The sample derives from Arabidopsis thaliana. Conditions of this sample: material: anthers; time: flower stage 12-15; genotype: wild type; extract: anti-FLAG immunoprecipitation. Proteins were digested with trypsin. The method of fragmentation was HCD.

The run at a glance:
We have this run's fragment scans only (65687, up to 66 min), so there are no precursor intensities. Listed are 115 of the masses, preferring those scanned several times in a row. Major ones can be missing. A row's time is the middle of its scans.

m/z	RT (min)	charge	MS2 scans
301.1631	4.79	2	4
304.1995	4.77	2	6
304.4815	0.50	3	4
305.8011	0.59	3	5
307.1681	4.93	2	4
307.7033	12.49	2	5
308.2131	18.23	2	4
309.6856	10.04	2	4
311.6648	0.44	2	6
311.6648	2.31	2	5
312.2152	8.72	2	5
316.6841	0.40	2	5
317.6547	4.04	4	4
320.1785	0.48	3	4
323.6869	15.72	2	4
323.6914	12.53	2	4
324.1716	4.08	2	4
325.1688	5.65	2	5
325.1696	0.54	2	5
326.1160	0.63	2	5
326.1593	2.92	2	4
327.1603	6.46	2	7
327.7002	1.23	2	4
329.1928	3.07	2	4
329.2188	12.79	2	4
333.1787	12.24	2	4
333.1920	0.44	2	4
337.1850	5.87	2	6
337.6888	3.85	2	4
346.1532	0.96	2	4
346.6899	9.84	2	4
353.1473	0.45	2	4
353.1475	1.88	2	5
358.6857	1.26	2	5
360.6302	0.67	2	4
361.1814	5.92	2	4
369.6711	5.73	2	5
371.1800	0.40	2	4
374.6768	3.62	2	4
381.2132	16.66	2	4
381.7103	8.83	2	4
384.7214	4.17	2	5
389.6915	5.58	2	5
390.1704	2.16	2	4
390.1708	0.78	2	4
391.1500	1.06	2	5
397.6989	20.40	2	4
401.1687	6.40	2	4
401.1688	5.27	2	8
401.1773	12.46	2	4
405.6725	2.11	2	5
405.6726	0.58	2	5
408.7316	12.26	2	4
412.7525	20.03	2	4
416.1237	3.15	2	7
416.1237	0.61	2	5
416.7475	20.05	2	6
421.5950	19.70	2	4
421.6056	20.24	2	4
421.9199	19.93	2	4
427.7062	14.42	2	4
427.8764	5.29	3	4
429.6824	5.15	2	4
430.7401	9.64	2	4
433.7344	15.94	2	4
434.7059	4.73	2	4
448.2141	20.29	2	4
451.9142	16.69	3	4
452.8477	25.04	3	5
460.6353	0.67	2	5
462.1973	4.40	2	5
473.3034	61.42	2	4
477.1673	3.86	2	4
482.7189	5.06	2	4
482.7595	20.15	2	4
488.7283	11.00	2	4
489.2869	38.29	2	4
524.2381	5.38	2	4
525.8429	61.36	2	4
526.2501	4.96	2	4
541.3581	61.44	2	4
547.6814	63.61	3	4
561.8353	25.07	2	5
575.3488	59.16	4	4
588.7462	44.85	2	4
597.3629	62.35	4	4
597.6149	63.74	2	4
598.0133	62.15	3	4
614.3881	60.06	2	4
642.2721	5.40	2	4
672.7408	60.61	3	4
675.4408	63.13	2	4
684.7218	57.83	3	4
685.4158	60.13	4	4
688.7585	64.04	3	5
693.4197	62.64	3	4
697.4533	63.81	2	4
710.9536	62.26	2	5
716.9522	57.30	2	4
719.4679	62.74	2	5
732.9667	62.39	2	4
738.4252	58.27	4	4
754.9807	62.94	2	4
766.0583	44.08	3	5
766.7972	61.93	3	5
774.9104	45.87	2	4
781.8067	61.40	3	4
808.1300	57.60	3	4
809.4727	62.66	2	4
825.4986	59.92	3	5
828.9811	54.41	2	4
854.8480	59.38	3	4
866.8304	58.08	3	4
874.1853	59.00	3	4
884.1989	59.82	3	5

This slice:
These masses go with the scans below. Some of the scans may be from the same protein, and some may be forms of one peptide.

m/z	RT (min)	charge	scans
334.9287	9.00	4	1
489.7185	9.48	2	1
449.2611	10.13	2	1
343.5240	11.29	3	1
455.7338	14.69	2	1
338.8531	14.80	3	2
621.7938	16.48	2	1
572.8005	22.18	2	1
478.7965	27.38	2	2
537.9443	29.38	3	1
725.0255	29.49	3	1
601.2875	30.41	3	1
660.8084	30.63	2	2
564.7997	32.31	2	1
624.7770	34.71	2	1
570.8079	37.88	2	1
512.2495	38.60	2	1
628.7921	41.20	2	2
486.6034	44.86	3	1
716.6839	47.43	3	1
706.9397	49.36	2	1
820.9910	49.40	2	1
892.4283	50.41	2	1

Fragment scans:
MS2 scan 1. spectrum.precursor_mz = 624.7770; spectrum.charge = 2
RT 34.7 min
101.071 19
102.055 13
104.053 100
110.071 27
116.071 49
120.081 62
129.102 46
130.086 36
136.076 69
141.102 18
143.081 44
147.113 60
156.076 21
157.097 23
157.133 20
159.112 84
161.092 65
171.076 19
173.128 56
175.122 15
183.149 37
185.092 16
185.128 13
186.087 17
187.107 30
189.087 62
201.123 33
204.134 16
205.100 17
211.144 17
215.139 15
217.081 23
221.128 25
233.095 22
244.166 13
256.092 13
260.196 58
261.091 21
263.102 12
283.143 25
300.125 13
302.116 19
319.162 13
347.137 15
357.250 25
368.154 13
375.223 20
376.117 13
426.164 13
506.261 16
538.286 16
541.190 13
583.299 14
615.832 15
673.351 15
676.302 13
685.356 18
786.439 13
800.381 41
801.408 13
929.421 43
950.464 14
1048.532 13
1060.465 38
Fragment assignments: 102.055 = imm(E) | 104.053 = imm(M) | 120.081 = imm(F) | 129.102 = y1-H2O+ | 130.086 = y1-NH3+ | 136.076 = imm(Y) | 147.113 = y1+ | 161.092 = a2+ | 171.076 = b2-H2O+ | 189.087 = b2+ | 205.100 = TM-CO internal | 233.095 = TM internal | 260.196 = y2+ | 261.091 = ME internal | 263.102 = DF internal | 302.116 = b3-H2O+ | 375.223 = y3+ | 376.117 = MED internal | 426.164 = DFY internal | 538.286 = y4+ | 541.190 = DFYD internal | 685.356 = y5+ | 800.381 = y6+ | 929.421 = y7+ | 1060.465 = y8+
Assignment: STMEDFYDIK - 0.99
From: Probable protein phosphatase 2C 76 (At5g53140, Q94AT1)

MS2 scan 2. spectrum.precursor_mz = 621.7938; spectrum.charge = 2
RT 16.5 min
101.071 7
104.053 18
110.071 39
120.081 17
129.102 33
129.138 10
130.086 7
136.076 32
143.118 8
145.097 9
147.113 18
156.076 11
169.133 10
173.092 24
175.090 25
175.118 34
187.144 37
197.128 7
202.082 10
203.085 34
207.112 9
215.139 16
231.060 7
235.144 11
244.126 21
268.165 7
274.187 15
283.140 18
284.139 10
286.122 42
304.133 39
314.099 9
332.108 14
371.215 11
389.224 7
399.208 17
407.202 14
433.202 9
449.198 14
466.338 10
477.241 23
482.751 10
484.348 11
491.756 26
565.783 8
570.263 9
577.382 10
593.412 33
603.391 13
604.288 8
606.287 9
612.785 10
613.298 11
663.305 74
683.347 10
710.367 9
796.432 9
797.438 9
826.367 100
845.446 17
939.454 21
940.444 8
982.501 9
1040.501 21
Fragment assignments: 104.053 = imm(M) | 136.076 = imm(Y) | 145.097 = AT-CO internal | 173.092 = AT internal | 175.090 = a2+ | 175.118 = y1+ | 187.144 = TI-CO internal | 197.128 = TI-H2O internal | 203.085 = b2+ | 215.139 = TI internal | 286.122 = b3-H2O+ | 304.133 = b3+ | 399.208 = b4-H2O+ | 477.241 = y5+ | 606.287 = y6+ | 612.785 = parent-H2O++ | 663.305 = y7+ | 826.367 = y8+ | 939.454 = y9+ | 1040.501 = y10+
Assignment: MATIYGEGGTSR - 0.99
From: NAD(P)-binding Rossmann-fold superfamily protein (At3g20790, A0A384L043)

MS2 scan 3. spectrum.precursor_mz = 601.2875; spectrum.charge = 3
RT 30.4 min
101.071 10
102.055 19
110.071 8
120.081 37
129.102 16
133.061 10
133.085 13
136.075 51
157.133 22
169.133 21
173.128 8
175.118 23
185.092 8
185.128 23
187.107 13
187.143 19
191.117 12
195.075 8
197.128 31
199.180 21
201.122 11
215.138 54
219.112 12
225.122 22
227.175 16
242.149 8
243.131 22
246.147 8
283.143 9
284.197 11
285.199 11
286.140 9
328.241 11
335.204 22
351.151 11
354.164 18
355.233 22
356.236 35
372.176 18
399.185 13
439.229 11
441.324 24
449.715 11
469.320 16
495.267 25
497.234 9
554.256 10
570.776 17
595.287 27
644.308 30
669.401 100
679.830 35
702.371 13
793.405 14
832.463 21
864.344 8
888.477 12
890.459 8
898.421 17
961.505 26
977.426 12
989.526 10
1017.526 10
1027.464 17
Fragment assignments: 101.071 = a1+ | 102.055 = imm(E) | 120.081 = imm(F) | 136.075 = imm(Y) | 175.118 = y1+ | 286.140 = DVA internal | 439.229 = y3+ | 449.715 = y7++ | 497.234 = b5-H2O+ | 554.256 = y4+ | 570.776 = y9++ | 595.287 = parent-H2O+++ | 644.308 = y10++ | 679.830 = y11++ | 898.421 = y7+ | 1027.464 = y8+
Assignment: QTDVAFLESEKDTYR - 0.90
From: Probable protein phosphatase 2C 76 (At5g53140, Q94AT1)

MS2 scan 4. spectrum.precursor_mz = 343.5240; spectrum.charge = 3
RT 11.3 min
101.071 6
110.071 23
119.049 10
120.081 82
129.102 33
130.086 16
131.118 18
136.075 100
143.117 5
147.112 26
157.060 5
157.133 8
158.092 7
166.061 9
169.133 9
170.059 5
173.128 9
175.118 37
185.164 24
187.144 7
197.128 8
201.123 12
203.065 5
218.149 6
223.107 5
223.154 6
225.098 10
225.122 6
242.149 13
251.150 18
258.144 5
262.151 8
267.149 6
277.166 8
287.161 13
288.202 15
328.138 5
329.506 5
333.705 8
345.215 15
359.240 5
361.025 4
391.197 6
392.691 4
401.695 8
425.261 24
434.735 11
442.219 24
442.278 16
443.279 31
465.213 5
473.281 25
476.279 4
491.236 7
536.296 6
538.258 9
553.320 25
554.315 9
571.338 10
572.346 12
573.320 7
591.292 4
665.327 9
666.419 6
Fragment assignments: 110.071 = imm(H) | 129.102 = y1-H2O+ | 130.086 = y1-NH3+ | 147.112 = y1+ | 201.123 = y2-NH3+ | 218.149 = y2+ | 392.691 = y7-H2O++ | 401.695 = y7++ | 465.213 = y4+ | 665.327 = y6+
Assignment: LLHSLSC[Carbamidomethyl]AK - 0.90
From: Cullin-1 (AT9943_LOCUS14653, A0A7G2EVP4)

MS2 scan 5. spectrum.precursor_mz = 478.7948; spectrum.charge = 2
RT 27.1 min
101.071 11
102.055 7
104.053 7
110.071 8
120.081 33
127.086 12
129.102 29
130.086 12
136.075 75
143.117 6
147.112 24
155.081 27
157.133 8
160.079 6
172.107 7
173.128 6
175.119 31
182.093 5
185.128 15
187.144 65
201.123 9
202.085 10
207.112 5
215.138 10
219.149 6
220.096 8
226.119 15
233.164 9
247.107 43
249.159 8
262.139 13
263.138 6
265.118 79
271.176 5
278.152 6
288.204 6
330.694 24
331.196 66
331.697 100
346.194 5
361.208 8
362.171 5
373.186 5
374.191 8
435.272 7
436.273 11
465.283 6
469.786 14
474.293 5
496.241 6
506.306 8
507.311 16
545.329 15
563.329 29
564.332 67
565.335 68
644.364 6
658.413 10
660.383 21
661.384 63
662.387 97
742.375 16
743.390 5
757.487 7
Fragment assignments: 101.071 = a1+ | 129.102 = y1-H2O+ | 130.086 = y1-NH3+ | 147.112 = y1+ | 172.107 = a2+ | 182.093 = b2-H2O+ | 262.139 = y2+ | 271.176 = a3+ | 361.208 = y3+ | 465.283 = b5-H2O+ | 469.786 = parent-H2O++ | 474.293 = y4+ | 545.329 = y5+ | 658.413 = y6+ | 757.487 = y7+
Assignment: QAVIALVDK - 0.90
From: Cullin-1 (AT9943_LOCUS14653, A0A7G2EVP4)

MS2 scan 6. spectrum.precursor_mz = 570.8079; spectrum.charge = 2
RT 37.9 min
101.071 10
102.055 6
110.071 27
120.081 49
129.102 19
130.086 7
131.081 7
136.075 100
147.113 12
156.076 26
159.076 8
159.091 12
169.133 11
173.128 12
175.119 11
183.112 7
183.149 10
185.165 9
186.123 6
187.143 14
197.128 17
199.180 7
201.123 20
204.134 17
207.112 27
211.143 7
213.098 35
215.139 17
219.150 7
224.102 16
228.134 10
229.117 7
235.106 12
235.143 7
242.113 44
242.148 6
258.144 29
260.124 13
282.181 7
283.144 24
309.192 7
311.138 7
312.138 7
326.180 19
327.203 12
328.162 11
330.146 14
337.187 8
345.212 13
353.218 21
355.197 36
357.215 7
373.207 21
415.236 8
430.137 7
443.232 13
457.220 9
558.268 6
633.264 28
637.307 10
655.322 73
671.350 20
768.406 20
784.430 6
Fragment assignments: 110.071 = imm(H) | 131.081 = a2+ | 156.076 = y1+ | 159.076 = b2+ | 213.098 = y2+ | 242.113 = b3-H2O+ | 260.124 = b3+ | 312.138 = PTM-H2O internal | 326.180 = y3+ | 328.162 = y6++ | 330.146 = PTM internal | 345.212 = a4+ | 355.197 = b4-H2O+ | 373.207 = b4+ | 443.232 = IPTM internal | 457.220 = y4+ | 558.268 = y5+ | 637.307 = y6-H2O+ | 655.322 = y6+ | 768.406 = y7+
Assignment: ASTIIPTMIGH - 0.99
From: Small ribosomal subunit protein uS19c (rps19, P56808)

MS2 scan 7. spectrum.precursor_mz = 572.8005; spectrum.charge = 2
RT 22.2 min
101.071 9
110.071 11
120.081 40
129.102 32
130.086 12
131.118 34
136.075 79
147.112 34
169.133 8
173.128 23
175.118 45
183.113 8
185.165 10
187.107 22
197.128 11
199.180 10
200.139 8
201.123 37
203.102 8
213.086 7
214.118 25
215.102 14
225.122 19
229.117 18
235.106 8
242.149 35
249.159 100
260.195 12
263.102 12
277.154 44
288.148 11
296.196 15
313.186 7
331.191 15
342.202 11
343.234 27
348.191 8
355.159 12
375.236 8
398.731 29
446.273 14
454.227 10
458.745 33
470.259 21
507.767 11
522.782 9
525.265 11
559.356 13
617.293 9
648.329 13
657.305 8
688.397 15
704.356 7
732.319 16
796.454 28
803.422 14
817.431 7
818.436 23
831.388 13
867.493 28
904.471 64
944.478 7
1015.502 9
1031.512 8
Fragment assignments: 129.102 = y1-H2O+ | 130.086 = y1-NH3+ | 147.112 = y1+ | 173.128 = a2+ | 183.113 = b2-H2O+ | 201.123 = b2+ | 296.196 = b3-H2O+ | 470.259 = y4+ | 617.293 = y5+ | 732.319 = y6+ | 831.388 = y7+ | 944.478 = y8+ | 1031.512 = y9+
Assignment: ISLVDM[Oxidation]PPEK - 0.99
From: Probable protein phosphatase 2C 76 (At5g53140, Q94AT1)

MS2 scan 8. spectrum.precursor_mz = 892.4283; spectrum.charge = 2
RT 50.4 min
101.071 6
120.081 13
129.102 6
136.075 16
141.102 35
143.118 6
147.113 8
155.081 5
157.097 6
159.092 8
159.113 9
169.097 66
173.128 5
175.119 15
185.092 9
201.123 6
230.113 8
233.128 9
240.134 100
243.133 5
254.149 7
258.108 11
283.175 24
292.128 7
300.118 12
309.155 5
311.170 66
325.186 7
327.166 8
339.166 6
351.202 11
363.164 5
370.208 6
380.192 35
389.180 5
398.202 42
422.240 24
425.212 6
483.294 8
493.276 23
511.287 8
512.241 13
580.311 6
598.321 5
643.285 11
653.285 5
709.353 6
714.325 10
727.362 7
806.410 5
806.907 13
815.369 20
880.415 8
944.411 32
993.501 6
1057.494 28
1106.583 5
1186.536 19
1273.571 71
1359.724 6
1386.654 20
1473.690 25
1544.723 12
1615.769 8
Fragment assignments: 136.075 = imm(Y) | 141.102 = a2+ | 169.097 = b2+ | 173.128 = SI-CO internal | 175.119 = y1+ | 201.123 = SI internal | 230.113 = AAS internal | 240.134 = b3+ | 243.133 = EI internal | 283.175 = a4+ | 311.170 = b4+ | 370.208 = a5+ | 380.192 = b5-H2O+ | 398.202 = b5+ | 425.212 = y3+ | 483.294 = a6+ | 493.276 = b6-H2O+ | 511.287 = b6+ | 512.241 = y4+ | 580.311 = b7-H2O+ | 598.321 = b7+ | 643.285 = y5+ | 709.353 = b8-H2O+ | 714.325 = y6+ | 727.362 = b8+ | 815.369 = y7+ | 944.411 = y8+ | 1057.494 = y9+ | 1186.536 = y10+ | 1273.571 = y11+ | 1386.654 = y12+ | 1473.690 = y13+ | 1544.723 = y14+ | 1615.769 = y15+
Assignment: PAAASISEIETAMSSYR - 0.99
From: NAD(P)-binding Rossmann-fold superfamily protein (At3g20790, A0A384L043)

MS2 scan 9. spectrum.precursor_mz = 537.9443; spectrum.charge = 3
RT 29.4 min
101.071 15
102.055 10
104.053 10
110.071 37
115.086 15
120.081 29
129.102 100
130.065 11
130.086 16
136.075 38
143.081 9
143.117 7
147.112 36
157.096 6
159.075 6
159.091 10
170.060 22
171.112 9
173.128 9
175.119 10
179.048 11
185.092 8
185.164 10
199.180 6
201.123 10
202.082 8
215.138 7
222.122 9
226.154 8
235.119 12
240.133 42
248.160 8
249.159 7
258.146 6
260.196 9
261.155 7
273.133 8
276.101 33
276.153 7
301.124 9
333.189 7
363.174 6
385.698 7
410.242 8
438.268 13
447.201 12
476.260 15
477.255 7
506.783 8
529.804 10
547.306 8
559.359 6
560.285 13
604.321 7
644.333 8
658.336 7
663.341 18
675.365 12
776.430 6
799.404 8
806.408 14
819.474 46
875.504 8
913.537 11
Fragment assignments: 101.071 = imm(Q) | 104.053 = imm(M) | 110.071 = imm(H) | 129.102 = y1-H2O+ | 130.086 = y1-NH3+ | 147.112 = y1+ | 235.119 = b2+ | 248.160 = y2+ | 363.174 = b4+ | 476.260 = b5+ | 547.306 = y5+ | 604.321 = b6+ | 658.336 = y6-NH3+ | 675.365 = y6+ | 806.408 = b8+
Assignment: HPGAIQTTMQDLATK - 0.99
From: Protein SUPPRESSOR OF K(+) TRANSPORT GROWTH DEFECT 1 (SKD1, Q9ZNT0)

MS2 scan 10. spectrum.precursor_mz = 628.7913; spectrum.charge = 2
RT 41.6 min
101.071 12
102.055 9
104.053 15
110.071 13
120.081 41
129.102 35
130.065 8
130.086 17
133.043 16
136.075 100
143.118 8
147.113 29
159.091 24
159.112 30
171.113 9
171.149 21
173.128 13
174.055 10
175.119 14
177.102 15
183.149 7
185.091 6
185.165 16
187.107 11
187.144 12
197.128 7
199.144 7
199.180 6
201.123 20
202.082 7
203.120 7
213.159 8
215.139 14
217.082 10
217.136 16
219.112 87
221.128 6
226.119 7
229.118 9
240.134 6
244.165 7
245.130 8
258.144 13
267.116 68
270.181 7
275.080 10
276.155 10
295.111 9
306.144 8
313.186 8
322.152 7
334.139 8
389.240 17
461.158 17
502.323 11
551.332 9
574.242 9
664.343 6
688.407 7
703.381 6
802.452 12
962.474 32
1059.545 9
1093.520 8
Fragment assignments: 102.055 = imm(E) | 104.053 = imm(M) | 129.102 = y1-H2O+ | 130.086 = y1-NH3+ | 133.043 = imm(C(cam)) | 136.075 = imm(Y) | 147.113 = y1+ | 159.091 = imm(W) | 258.144 = y2-H2O+ | 267.116 = a2+ | 276.155 = y2+ | 295.111 = b2+ | 389.240 = y3+ | 461.158 = C[Carbamidomethyl]NW internal | 502.323 = y4+ | 574.242 = C[Carbamidomethyl]NWL internal | 688.407 = y5+ | 802.452 = y6+ | 962.474 = y7+ | 1093.520 = y8+
Assignment: YMC[Carbamidomethyl]NWLLEK - 0.99
From: Asparagine--tRNA ligase, cytoplasmic 1 (SYNC1, Q9SW96)

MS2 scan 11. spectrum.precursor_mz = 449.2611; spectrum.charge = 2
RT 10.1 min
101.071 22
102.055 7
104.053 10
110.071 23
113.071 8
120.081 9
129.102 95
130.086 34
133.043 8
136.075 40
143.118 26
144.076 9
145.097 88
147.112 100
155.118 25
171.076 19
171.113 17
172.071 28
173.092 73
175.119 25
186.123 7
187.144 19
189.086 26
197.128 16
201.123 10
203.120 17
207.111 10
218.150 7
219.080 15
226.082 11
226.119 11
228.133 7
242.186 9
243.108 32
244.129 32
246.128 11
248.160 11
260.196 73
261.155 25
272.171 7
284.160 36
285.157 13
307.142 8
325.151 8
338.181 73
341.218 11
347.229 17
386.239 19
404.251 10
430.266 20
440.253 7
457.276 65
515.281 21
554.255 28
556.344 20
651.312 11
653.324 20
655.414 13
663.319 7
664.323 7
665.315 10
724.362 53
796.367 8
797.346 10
Fragment assignments: 129.102 = y1-H2O+ | 130.086 = y1-NH3+ | 144.076 = a2+ | 147.112 = y1+ | 172.071 = b2+ | 226.082 = b3-NH3+ | 228.133 = GAV internal | 243.108 = b3+ | 244.129 = y2-NH3+ | 261.155 = y2+ | 325.151 = b4-NH3+ | 440.253 = parent-H2O++ | 457.276 = y4+ | 556.344 = y5+ | 655.414 = y6+
Assignment: NGAVVPVNK - 0.95
From: NAD(P)-binding Rossmann-fold superfamily protein (At3g20790, A0A384L043)

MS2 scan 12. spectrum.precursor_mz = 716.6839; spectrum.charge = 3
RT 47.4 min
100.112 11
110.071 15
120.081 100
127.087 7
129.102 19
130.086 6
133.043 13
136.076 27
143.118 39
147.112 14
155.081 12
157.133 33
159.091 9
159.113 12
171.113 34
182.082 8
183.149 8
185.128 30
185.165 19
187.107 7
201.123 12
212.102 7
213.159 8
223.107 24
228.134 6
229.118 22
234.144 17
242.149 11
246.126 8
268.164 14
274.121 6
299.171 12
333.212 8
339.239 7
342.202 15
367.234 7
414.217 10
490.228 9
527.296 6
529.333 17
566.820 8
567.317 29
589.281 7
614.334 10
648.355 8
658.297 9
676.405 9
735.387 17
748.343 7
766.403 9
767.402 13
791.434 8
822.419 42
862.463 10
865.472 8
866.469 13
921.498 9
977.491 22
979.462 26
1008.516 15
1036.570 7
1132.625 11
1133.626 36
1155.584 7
Fragment assignments: 120.081 = imm(F) | 129.102 = y1-H2O+ | 130.086 = y1-NH3+ | 143.118 = a2+ | 147.112 = y1+ | 171.113 = b2+ | 234.144 = y2+ | 242.149 = b3+ | 333.212 = y3+ | 648.355 = y6+ | 658.297 = b7+ | 735.387 = y7+ | 822.419 = y8+ | 1008.516 = y10+ | 1155.584 = y11+
Assignment: AVATEADSTFFSVSSSDLVSK - 0.99
From: Protein SUPPRESSOR OF K(+) TRANSPORT GROWTH DEFECT 1 (SKD1, Q9ZNT0)

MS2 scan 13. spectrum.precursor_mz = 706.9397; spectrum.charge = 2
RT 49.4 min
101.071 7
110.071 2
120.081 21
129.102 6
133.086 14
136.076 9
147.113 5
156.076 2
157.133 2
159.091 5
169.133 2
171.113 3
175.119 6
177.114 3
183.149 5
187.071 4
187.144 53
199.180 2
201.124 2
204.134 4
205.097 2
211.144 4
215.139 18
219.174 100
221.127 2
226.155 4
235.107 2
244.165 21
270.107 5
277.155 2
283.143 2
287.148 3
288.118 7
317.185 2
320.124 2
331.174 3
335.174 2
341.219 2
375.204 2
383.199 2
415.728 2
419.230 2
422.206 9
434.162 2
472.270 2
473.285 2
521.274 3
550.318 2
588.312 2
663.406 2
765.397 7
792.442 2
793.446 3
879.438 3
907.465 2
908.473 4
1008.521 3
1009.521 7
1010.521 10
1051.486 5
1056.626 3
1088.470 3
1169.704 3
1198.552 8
Fragment assignments: no ion series assigned
Assignment: no confident match

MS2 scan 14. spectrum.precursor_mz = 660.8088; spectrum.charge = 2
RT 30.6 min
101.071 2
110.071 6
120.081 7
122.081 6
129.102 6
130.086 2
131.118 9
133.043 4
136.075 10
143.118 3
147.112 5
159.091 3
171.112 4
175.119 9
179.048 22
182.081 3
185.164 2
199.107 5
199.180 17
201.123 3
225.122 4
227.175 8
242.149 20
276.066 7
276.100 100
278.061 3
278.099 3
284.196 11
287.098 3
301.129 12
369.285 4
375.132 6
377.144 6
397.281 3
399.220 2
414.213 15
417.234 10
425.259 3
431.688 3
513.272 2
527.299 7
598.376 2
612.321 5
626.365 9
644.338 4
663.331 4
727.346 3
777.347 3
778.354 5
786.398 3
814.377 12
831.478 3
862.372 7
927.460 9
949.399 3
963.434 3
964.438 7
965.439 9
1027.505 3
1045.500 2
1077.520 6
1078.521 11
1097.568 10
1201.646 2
Fragment assignments: 110.071 = imm(H) | 133.043 = imm(C(cam)) | 136.075 = imm(Y) | 171.112 = TP-CO internal | 179.048 = y1+ | 199.107 = TP internal | 199.180 = LL-CO internal | 227.175 = LL internal | 276.100 = y2+ | 301.129 = b2+ | 377.144 = y3+ | 414.213 = b3+ | 527.299 = b4+ | 626.365 = b5+ | 786.398 = b6+ | 1027.505 = b9-H2O+
Assignment: YHLLVC[Carbamidomethyl]GTTPC[Carbamidomethyl] - 0.99
From: Cullin-1 (AT9943_LOCUS14653, A0A7G2EVP4)

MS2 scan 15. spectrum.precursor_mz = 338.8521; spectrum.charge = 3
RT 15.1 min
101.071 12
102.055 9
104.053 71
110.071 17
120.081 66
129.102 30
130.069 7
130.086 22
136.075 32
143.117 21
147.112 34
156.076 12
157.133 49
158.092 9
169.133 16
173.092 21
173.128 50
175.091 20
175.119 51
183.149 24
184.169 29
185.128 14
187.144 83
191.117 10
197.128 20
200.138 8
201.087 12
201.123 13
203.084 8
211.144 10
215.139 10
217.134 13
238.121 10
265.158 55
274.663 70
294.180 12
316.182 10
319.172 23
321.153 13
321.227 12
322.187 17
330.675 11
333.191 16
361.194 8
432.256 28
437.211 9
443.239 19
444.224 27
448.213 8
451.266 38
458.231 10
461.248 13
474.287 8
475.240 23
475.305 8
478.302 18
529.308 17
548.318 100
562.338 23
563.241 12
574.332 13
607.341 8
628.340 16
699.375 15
Fragment assignments: 104.053 = imm(M) | 110.071 = imm(H) | 129.102 = y1-H2O+ | 130.086 = y1-NH3+ | 147.112 = y1+ | 157.133 = a2+ | 185.128 = b2+ | 444.224 = b5+ | 458.231 = y4+ | 628.340 = y6+ | 699.375 = y7+
Assignment: ALMAGLSSHK - 0.99
From: T10O24.12 (Q9XIK2)

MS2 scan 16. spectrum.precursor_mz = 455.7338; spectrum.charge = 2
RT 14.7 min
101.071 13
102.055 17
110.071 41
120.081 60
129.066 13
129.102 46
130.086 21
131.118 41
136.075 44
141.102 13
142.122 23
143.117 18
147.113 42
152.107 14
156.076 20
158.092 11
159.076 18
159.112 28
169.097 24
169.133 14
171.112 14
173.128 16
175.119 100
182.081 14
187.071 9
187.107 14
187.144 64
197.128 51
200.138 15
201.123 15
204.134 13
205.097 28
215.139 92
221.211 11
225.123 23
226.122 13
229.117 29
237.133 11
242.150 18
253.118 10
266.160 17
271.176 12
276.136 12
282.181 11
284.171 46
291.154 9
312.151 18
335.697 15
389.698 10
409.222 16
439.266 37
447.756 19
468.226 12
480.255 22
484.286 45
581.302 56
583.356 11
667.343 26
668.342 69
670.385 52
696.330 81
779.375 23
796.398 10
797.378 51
Fragment assignments: 120.081 = imm(F) | 158.092 = y1-NH3+ | 175.119 = y1+ | 187.144 = a2+ | 197.128 = b2-H2O+ | 215.139 = b2+ | 291.154 = y5++ | 312.151 = b3-H2O+ | 409.222 = y3+ | 480.255 = y4+ | 581.302 = y5+ | 696.330 = y6+ | 779.375 = y7-H2O+ | 797.378 = y7+
Assignment: LTDTAFSR - 0.99
From: Probable protein phosphatase 2C 76 (At5g53140, Q94AT1)

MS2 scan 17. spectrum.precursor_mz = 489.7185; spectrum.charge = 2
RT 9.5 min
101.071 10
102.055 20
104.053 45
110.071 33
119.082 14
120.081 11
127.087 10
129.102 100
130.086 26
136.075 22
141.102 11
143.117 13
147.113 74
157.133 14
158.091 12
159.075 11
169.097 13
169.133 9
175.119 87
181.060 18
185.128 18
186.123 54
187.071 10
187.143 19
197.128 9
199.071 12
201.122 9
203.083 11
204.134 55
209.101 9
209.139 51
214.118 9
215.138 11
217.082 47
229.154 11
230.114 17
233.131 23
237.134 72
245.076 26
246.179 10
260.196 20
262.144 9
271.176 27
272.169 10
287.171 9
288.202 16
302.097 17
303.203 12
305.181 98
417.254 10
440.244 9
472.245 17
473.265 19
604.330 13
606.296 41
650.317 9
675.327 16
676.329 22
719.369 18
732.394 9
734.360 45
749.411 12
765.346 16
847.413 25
Fragment assignments: 102.055 = imm(E) | 158.091 = y1-NH3+ | 175.119 = y1+ | 217.082 = a2+ | 245.076 = b2+ | 302.097 = b3+ | 606.296 = y5+ | 734.360 = y7+
Assignment: DEGASC[Carbamidomethyl]LAR - 0.95
From: T10O24.12 (Q9XIK2)

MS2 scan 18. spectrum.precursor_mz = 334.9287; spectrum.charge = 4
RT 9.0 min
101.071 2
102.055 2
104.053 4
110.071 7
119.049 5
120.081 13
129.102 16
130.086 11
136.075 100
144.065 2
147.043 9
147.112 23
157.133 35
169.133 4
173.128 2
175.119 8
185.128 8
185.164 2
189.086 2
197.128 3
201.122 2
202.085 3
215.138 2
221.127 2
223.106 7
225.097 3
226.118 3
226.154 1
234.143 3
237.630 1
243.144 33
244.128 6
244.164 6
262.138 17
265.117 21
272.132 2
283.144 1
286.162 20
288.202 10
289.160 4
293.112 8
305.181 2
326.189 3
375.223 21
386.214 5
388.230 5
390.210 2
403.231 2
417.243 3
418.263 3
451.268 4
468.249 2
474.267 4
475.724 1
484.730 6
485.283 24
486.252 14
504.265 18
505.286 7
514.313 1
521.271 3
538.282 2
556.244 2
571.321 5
Fragment assignments: 110.071 = imm(H) | 157.133 = a2+ | 175.119 = y1+ | 185.128 = b2+ | 272.132 = y2-NH3+ | 289.160 = y2+ | 326.189 = y5++ | 386.214 = y3+ | 475.724 = y8-H2O++ | 484.730 = y8++ | 514.313 = y4+
Assignment: AIALSDDHKPNR - 0.90
From: Probable protein phosphatase 2C 76 (At5g53140, Q94AT1)

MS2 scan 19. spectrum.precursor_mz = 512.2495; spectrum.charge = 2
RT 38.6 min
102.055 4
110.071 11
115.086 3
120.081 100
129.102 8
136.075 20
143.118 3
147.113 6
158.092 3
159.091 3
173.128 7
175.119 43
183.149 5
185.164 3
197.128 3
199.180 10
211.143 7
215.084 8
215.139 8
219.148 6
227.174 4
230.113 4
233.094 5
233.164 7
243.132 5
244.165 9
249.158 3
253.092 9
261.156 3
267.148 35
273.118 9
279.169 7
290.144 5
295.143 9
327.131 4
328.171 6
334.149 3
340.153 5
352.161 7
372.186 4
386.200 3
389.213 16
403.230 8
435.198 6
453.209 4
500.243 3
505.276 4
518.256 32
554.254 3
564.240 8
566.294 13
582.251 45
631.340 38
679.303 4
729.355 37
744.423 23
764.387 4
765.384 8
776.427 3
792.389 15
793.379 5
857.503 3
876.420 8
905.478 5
Fragment assignments: 120.081 = imm(F) | 136.075 = imm(Y) | 158.092 = y1-NH3+ | 175.119 = y1+ | 267.148 = a2+ | 273.118 = y2-NH3+ | 290.144 = y2+ | 295.143 = b2+ | 327.131 = YY internal | 386.200 = y3-NH3+ | 403.230 = y3+ | 566.294 = y4+ | 729.355 = y5+ | 876.420 = y6+
Assignment: FFYYLDR - 0.99
From: Cullin-1 (AT9943_LOCUS14653, A0A7G2EVP4)

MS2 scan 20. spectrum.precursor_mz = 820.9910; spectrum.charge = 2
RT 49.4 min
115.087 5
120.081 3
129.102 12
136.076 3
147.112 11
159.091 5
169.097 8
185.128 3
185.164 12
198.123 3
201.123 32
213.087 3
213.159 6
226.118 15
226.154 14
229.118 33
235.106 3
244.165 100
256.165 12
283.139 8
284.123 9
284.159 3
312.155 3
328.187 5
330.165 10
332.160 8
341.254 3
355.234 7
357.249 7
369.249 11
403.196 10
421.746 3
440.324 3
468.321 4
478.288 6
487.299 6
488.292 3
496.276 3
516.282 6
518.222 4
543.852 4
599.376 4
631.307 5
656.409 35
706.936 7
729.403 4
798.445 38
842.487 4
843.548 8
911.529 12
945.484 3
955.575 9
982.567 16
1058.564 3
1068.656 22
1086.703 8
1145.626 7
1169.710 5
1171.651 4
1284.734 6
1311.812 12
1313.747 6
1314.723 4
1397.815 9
Fragment assignments: 129.102 = y1-H2O+ | 147.112 = y1+ | 198.123 = PQ-CO internal | 201.123 = a2+ | 226.118 = PQ internal | 226.154 = y2-H2O+ | 229.118 = b2+ | 244.165 = y2+ | 283.139 = PQG internal | 312.155 = b3-H2O+ | 330.165 = b3+ | 357.249 = y3+ | 543.852 = y10++ | 599.376 = y11-NH3++ | 656.409 = y12++ | 706.936 = y13++ | 945.484 = b9+ | 1058.564 = b10+ | 1086.703 = y10+ | 1171.651 = b11+ | 1284.734 = b12+ | 1311.812 = y12+ | 1397.815 = b13+
Assignment: DITPQGPVHILLIPK - 0.99
From: Adenylylsulfatase HINT1 (HINT1, Q8GUN2)
Probable second peptide in the scan: VIDPAYALPVDVVNR (2+), giving 213.159 = b2+ | 328.187 = b3+ | 487.299 = y4+ | 496.276 = b5+ | 798.445 = y7+ | 911.529 = y8+ | 982.567 = y9+ | 1145.626 = y10+

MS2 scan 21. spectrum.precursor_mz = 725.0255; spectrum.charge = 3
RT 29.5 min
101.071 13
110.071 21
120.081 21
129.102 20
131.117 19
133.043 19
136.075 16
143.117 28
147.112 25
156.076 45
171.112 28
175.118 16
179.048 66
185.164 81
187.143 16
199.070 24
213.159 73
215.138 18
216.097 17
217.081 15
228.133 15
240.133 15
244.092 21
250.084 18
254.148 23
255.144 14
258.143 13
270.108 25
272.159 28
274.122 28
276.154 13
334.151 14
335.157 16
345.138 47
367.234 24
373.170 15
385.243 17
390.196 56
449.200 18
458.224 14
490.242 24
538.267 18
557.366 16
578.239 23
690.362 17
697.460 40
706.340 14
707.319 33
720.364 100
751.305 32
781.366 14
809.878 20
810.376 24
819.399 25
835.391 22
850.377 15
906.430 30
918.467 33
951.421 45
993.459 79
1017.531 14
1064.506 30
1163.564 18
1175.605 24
Fragment assignments: 101.071 = imm(Q) | 110.071 = imm(H) | 133.043 = imm(C(cam)) | 136.075 = imm(Y) | 156.076 = y1+ | 185.164 = a2+ | 213.159 = b2+ | 255.144 = y2+ | 781.366 = y13++ | 809.878 = y14++ | 810.376 = y14++ isotope
Assignment: IVINDGPQGC[Carbamidomethyl]QSVYHIHVH - 0.65
From: Adenylylsulfatase HINT1 (HINT1, Q8GUN2), if the peptide is right

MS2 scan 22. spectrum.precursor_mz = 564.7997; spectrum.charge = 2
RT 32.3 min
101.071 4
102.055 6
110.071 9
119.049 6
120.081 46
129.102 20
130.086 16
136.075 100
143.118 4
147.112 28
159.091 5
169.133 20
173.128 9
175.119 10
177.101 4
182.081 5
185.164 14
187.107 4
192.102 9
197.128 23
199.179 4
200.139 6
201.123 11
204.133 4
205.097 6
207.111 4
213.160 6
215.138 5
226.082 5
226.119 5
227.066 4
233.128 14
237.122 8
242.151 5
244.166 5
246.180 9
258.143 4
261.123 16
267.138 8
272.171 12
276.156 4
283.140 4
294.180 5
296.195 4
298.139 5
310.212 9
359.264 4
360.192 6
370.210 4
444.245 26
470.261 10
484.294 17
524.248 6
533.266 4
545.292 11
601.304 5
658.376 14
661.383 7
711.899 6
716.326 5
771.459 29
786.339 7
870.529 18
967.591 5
Compared with scan 7, this peptide measures about 16.00 Da lighter. The peaks in common include scan 7's b2+, y1+ and y4+. Moved by the same mass: that scan's y5+ to 601.304, y6+ to 716.326.
Fragment assignments: 102.055 = imm(E) | 129.102 = y1-H2O+ | 130.086 = y1-NH3+ | 147.112 = y1+ | 173.128 = a2+ | 201.123 = b2+ | 258.143 = y2-H2O+ | 276.156 = y2+ | 296.195 = b3-H2O+ | 470.261 = y4+ | 601.304 = y5+ | 716.326 = y6+
Assignment: ISLVDMPPEK - 0.90
From: Probable protein phosphatase 2C 76 (At5g53140, Q94AT1)

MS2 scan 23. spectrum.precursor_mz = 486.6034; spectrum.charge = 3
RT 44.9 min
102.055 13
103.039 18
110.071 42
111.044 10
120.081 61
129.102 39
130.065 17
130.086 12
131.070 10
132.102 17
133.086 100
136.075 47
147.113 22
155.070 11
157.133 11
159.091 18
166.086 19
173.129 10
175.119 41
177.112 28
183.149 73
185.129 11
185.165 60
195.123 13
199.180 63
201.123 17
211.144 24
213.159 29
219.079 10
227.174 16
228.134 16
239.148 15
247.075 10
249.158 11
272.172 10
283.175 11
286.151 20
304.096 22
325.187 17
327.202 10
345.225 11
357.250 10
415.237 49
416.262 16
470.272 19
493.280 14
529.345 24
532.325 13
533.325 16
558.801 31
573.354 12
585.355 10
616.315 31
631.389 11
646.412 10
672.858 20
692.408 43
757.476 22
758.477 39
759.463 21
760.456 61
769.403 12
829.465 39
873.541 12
Fragment assignments: 110.071 = imm(H) | 136.075 = imm(Y) | 175.119 = y1+ | 199.180 = a2+ | 227.174 = b2+ | 304.096 = DMG internal | 345.225 = y3+ | 415.237 = y7++ | 416.262 = y4+ | 493.280 = y9++ | 529.345 = y5+ | 558.801 = y10++ | 616.315 = y11++ | 672.858 = y12++ | 692.408 = y6+ | 829.465 = y7+
Assignment: ILDMGVHYIAGLR - 0.99
From: NAD(P)-binding Rossmann-fold superfamily protein (At3g20790, A0A384L043)

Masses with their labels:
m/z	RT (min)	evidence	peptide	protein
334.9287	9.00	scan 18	AIALSDDHKPNR	At5g53140
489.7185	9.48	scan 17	DEGASC[Carbamidomethyl]LAR	T10O24.12 (Q9XIK2)
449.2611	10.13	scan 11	NGAVVPVNK	NAD(P)-binding Rossmann-fold superfamily protein (A0A384L043)
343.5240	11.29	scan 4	LLHSLSC[Carbamidomethyl]AK	Cullin-1 (A0A7G2EVP4)
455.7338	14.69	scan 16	LTDTAFSR	At5g53140
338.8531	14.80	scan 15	ALMAGLSSHK	T10O24.12 (Q9XIK2)
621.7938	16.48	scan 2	MATIYGEGGTSR	NAD(P)-binding Rossmann-fold superfamily protein (A0A384L043)
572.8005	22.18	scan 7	ISLVDM[Oxidation]PPEK	At5g53140
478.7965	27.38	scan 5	QAVIALVDK	Cullin-1 (A0A7G2EVP4)
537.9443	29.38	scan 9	HPGAIQTTMQDLATK	SKD1
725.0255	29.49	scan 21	IVINDGPQGC[Carbamidomethyl]QSVYHIHVH (uncertain)	HINT1, if the peptide is right
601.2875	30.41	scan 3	QTDVAFLESEKDTYR	At5g53140
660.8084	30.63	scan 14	YHLLVC[Carbamidomethyl]GTTPC[Carbamidomethyl]	Cullin-1 (A0A7G2EVP4)
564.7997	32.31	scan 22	ISLVDMPPEK	At5g53140
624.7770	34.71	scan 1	STMEDFYDIK	At5g53140
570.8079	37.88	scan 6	ASTIIPTMIGH	rps19
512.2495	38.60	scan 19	FFYYLDR	Cullin-1 (A0A7G2EVP4)
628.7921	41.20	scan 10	YMC[Carbamidomethyl]NWLLEK	SYNC1
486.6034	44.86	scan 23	ILDMGVHYIAGLR	NAD(P)-binding Rossmann-fold superfamily protein (A0A384L043)
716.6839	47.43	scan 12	AVATEADSTFFSVSSSDLVSK	SKD1
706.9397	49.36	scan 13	unassigned	-
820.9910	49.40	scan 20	DITPQGPVHILLIPK	HINT1
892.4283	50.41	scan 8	PAAASISEIETAMSSYR	NAD(P)-binding Rossmann-fold superfamily protein (A0A384L043)

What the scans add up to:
- Scans 1, 3, 7, 16, 18 and 22: 5 peptides of Probable protein phosphatase 2C 76 (At5g53140, Q94AT1). These scans cover residues 73-82, 112-121, 176-190, 224-235 and 327-334 of its 420 residues.
- Scans 2, 8, 11 and 23: 4 peptides of NAD(P)-binding Rossmann-fold superfamily protein (At3g20790, A0A384L043). These scans cover residues 109-125, 193-205, 282-293 and 346-354 of its 355 residues.
- Scans 4, 5, 14 and 19: 4 peptides of Cullin-1 (AT9943_LOCUS14653, A0A7G2EVP4). These scans cover residues 111-117, 150-158, 608-616 and 877-887 of its 1007 residues.
- Scans 9 and 12: 2 peptides of Protein SUPPRESSOR OF K(+) TRANSPORT GROWTH DEFECT 1 (SKD1, Q9ZNT0). These scans cover residues 184-204 and 375-389 of its 435 residues.
- Scans 15 and 17: 2 peptides of T10O24.12 (Q9XIK2). These scans cover residues 361-370 and 597-605 of its 681 residues.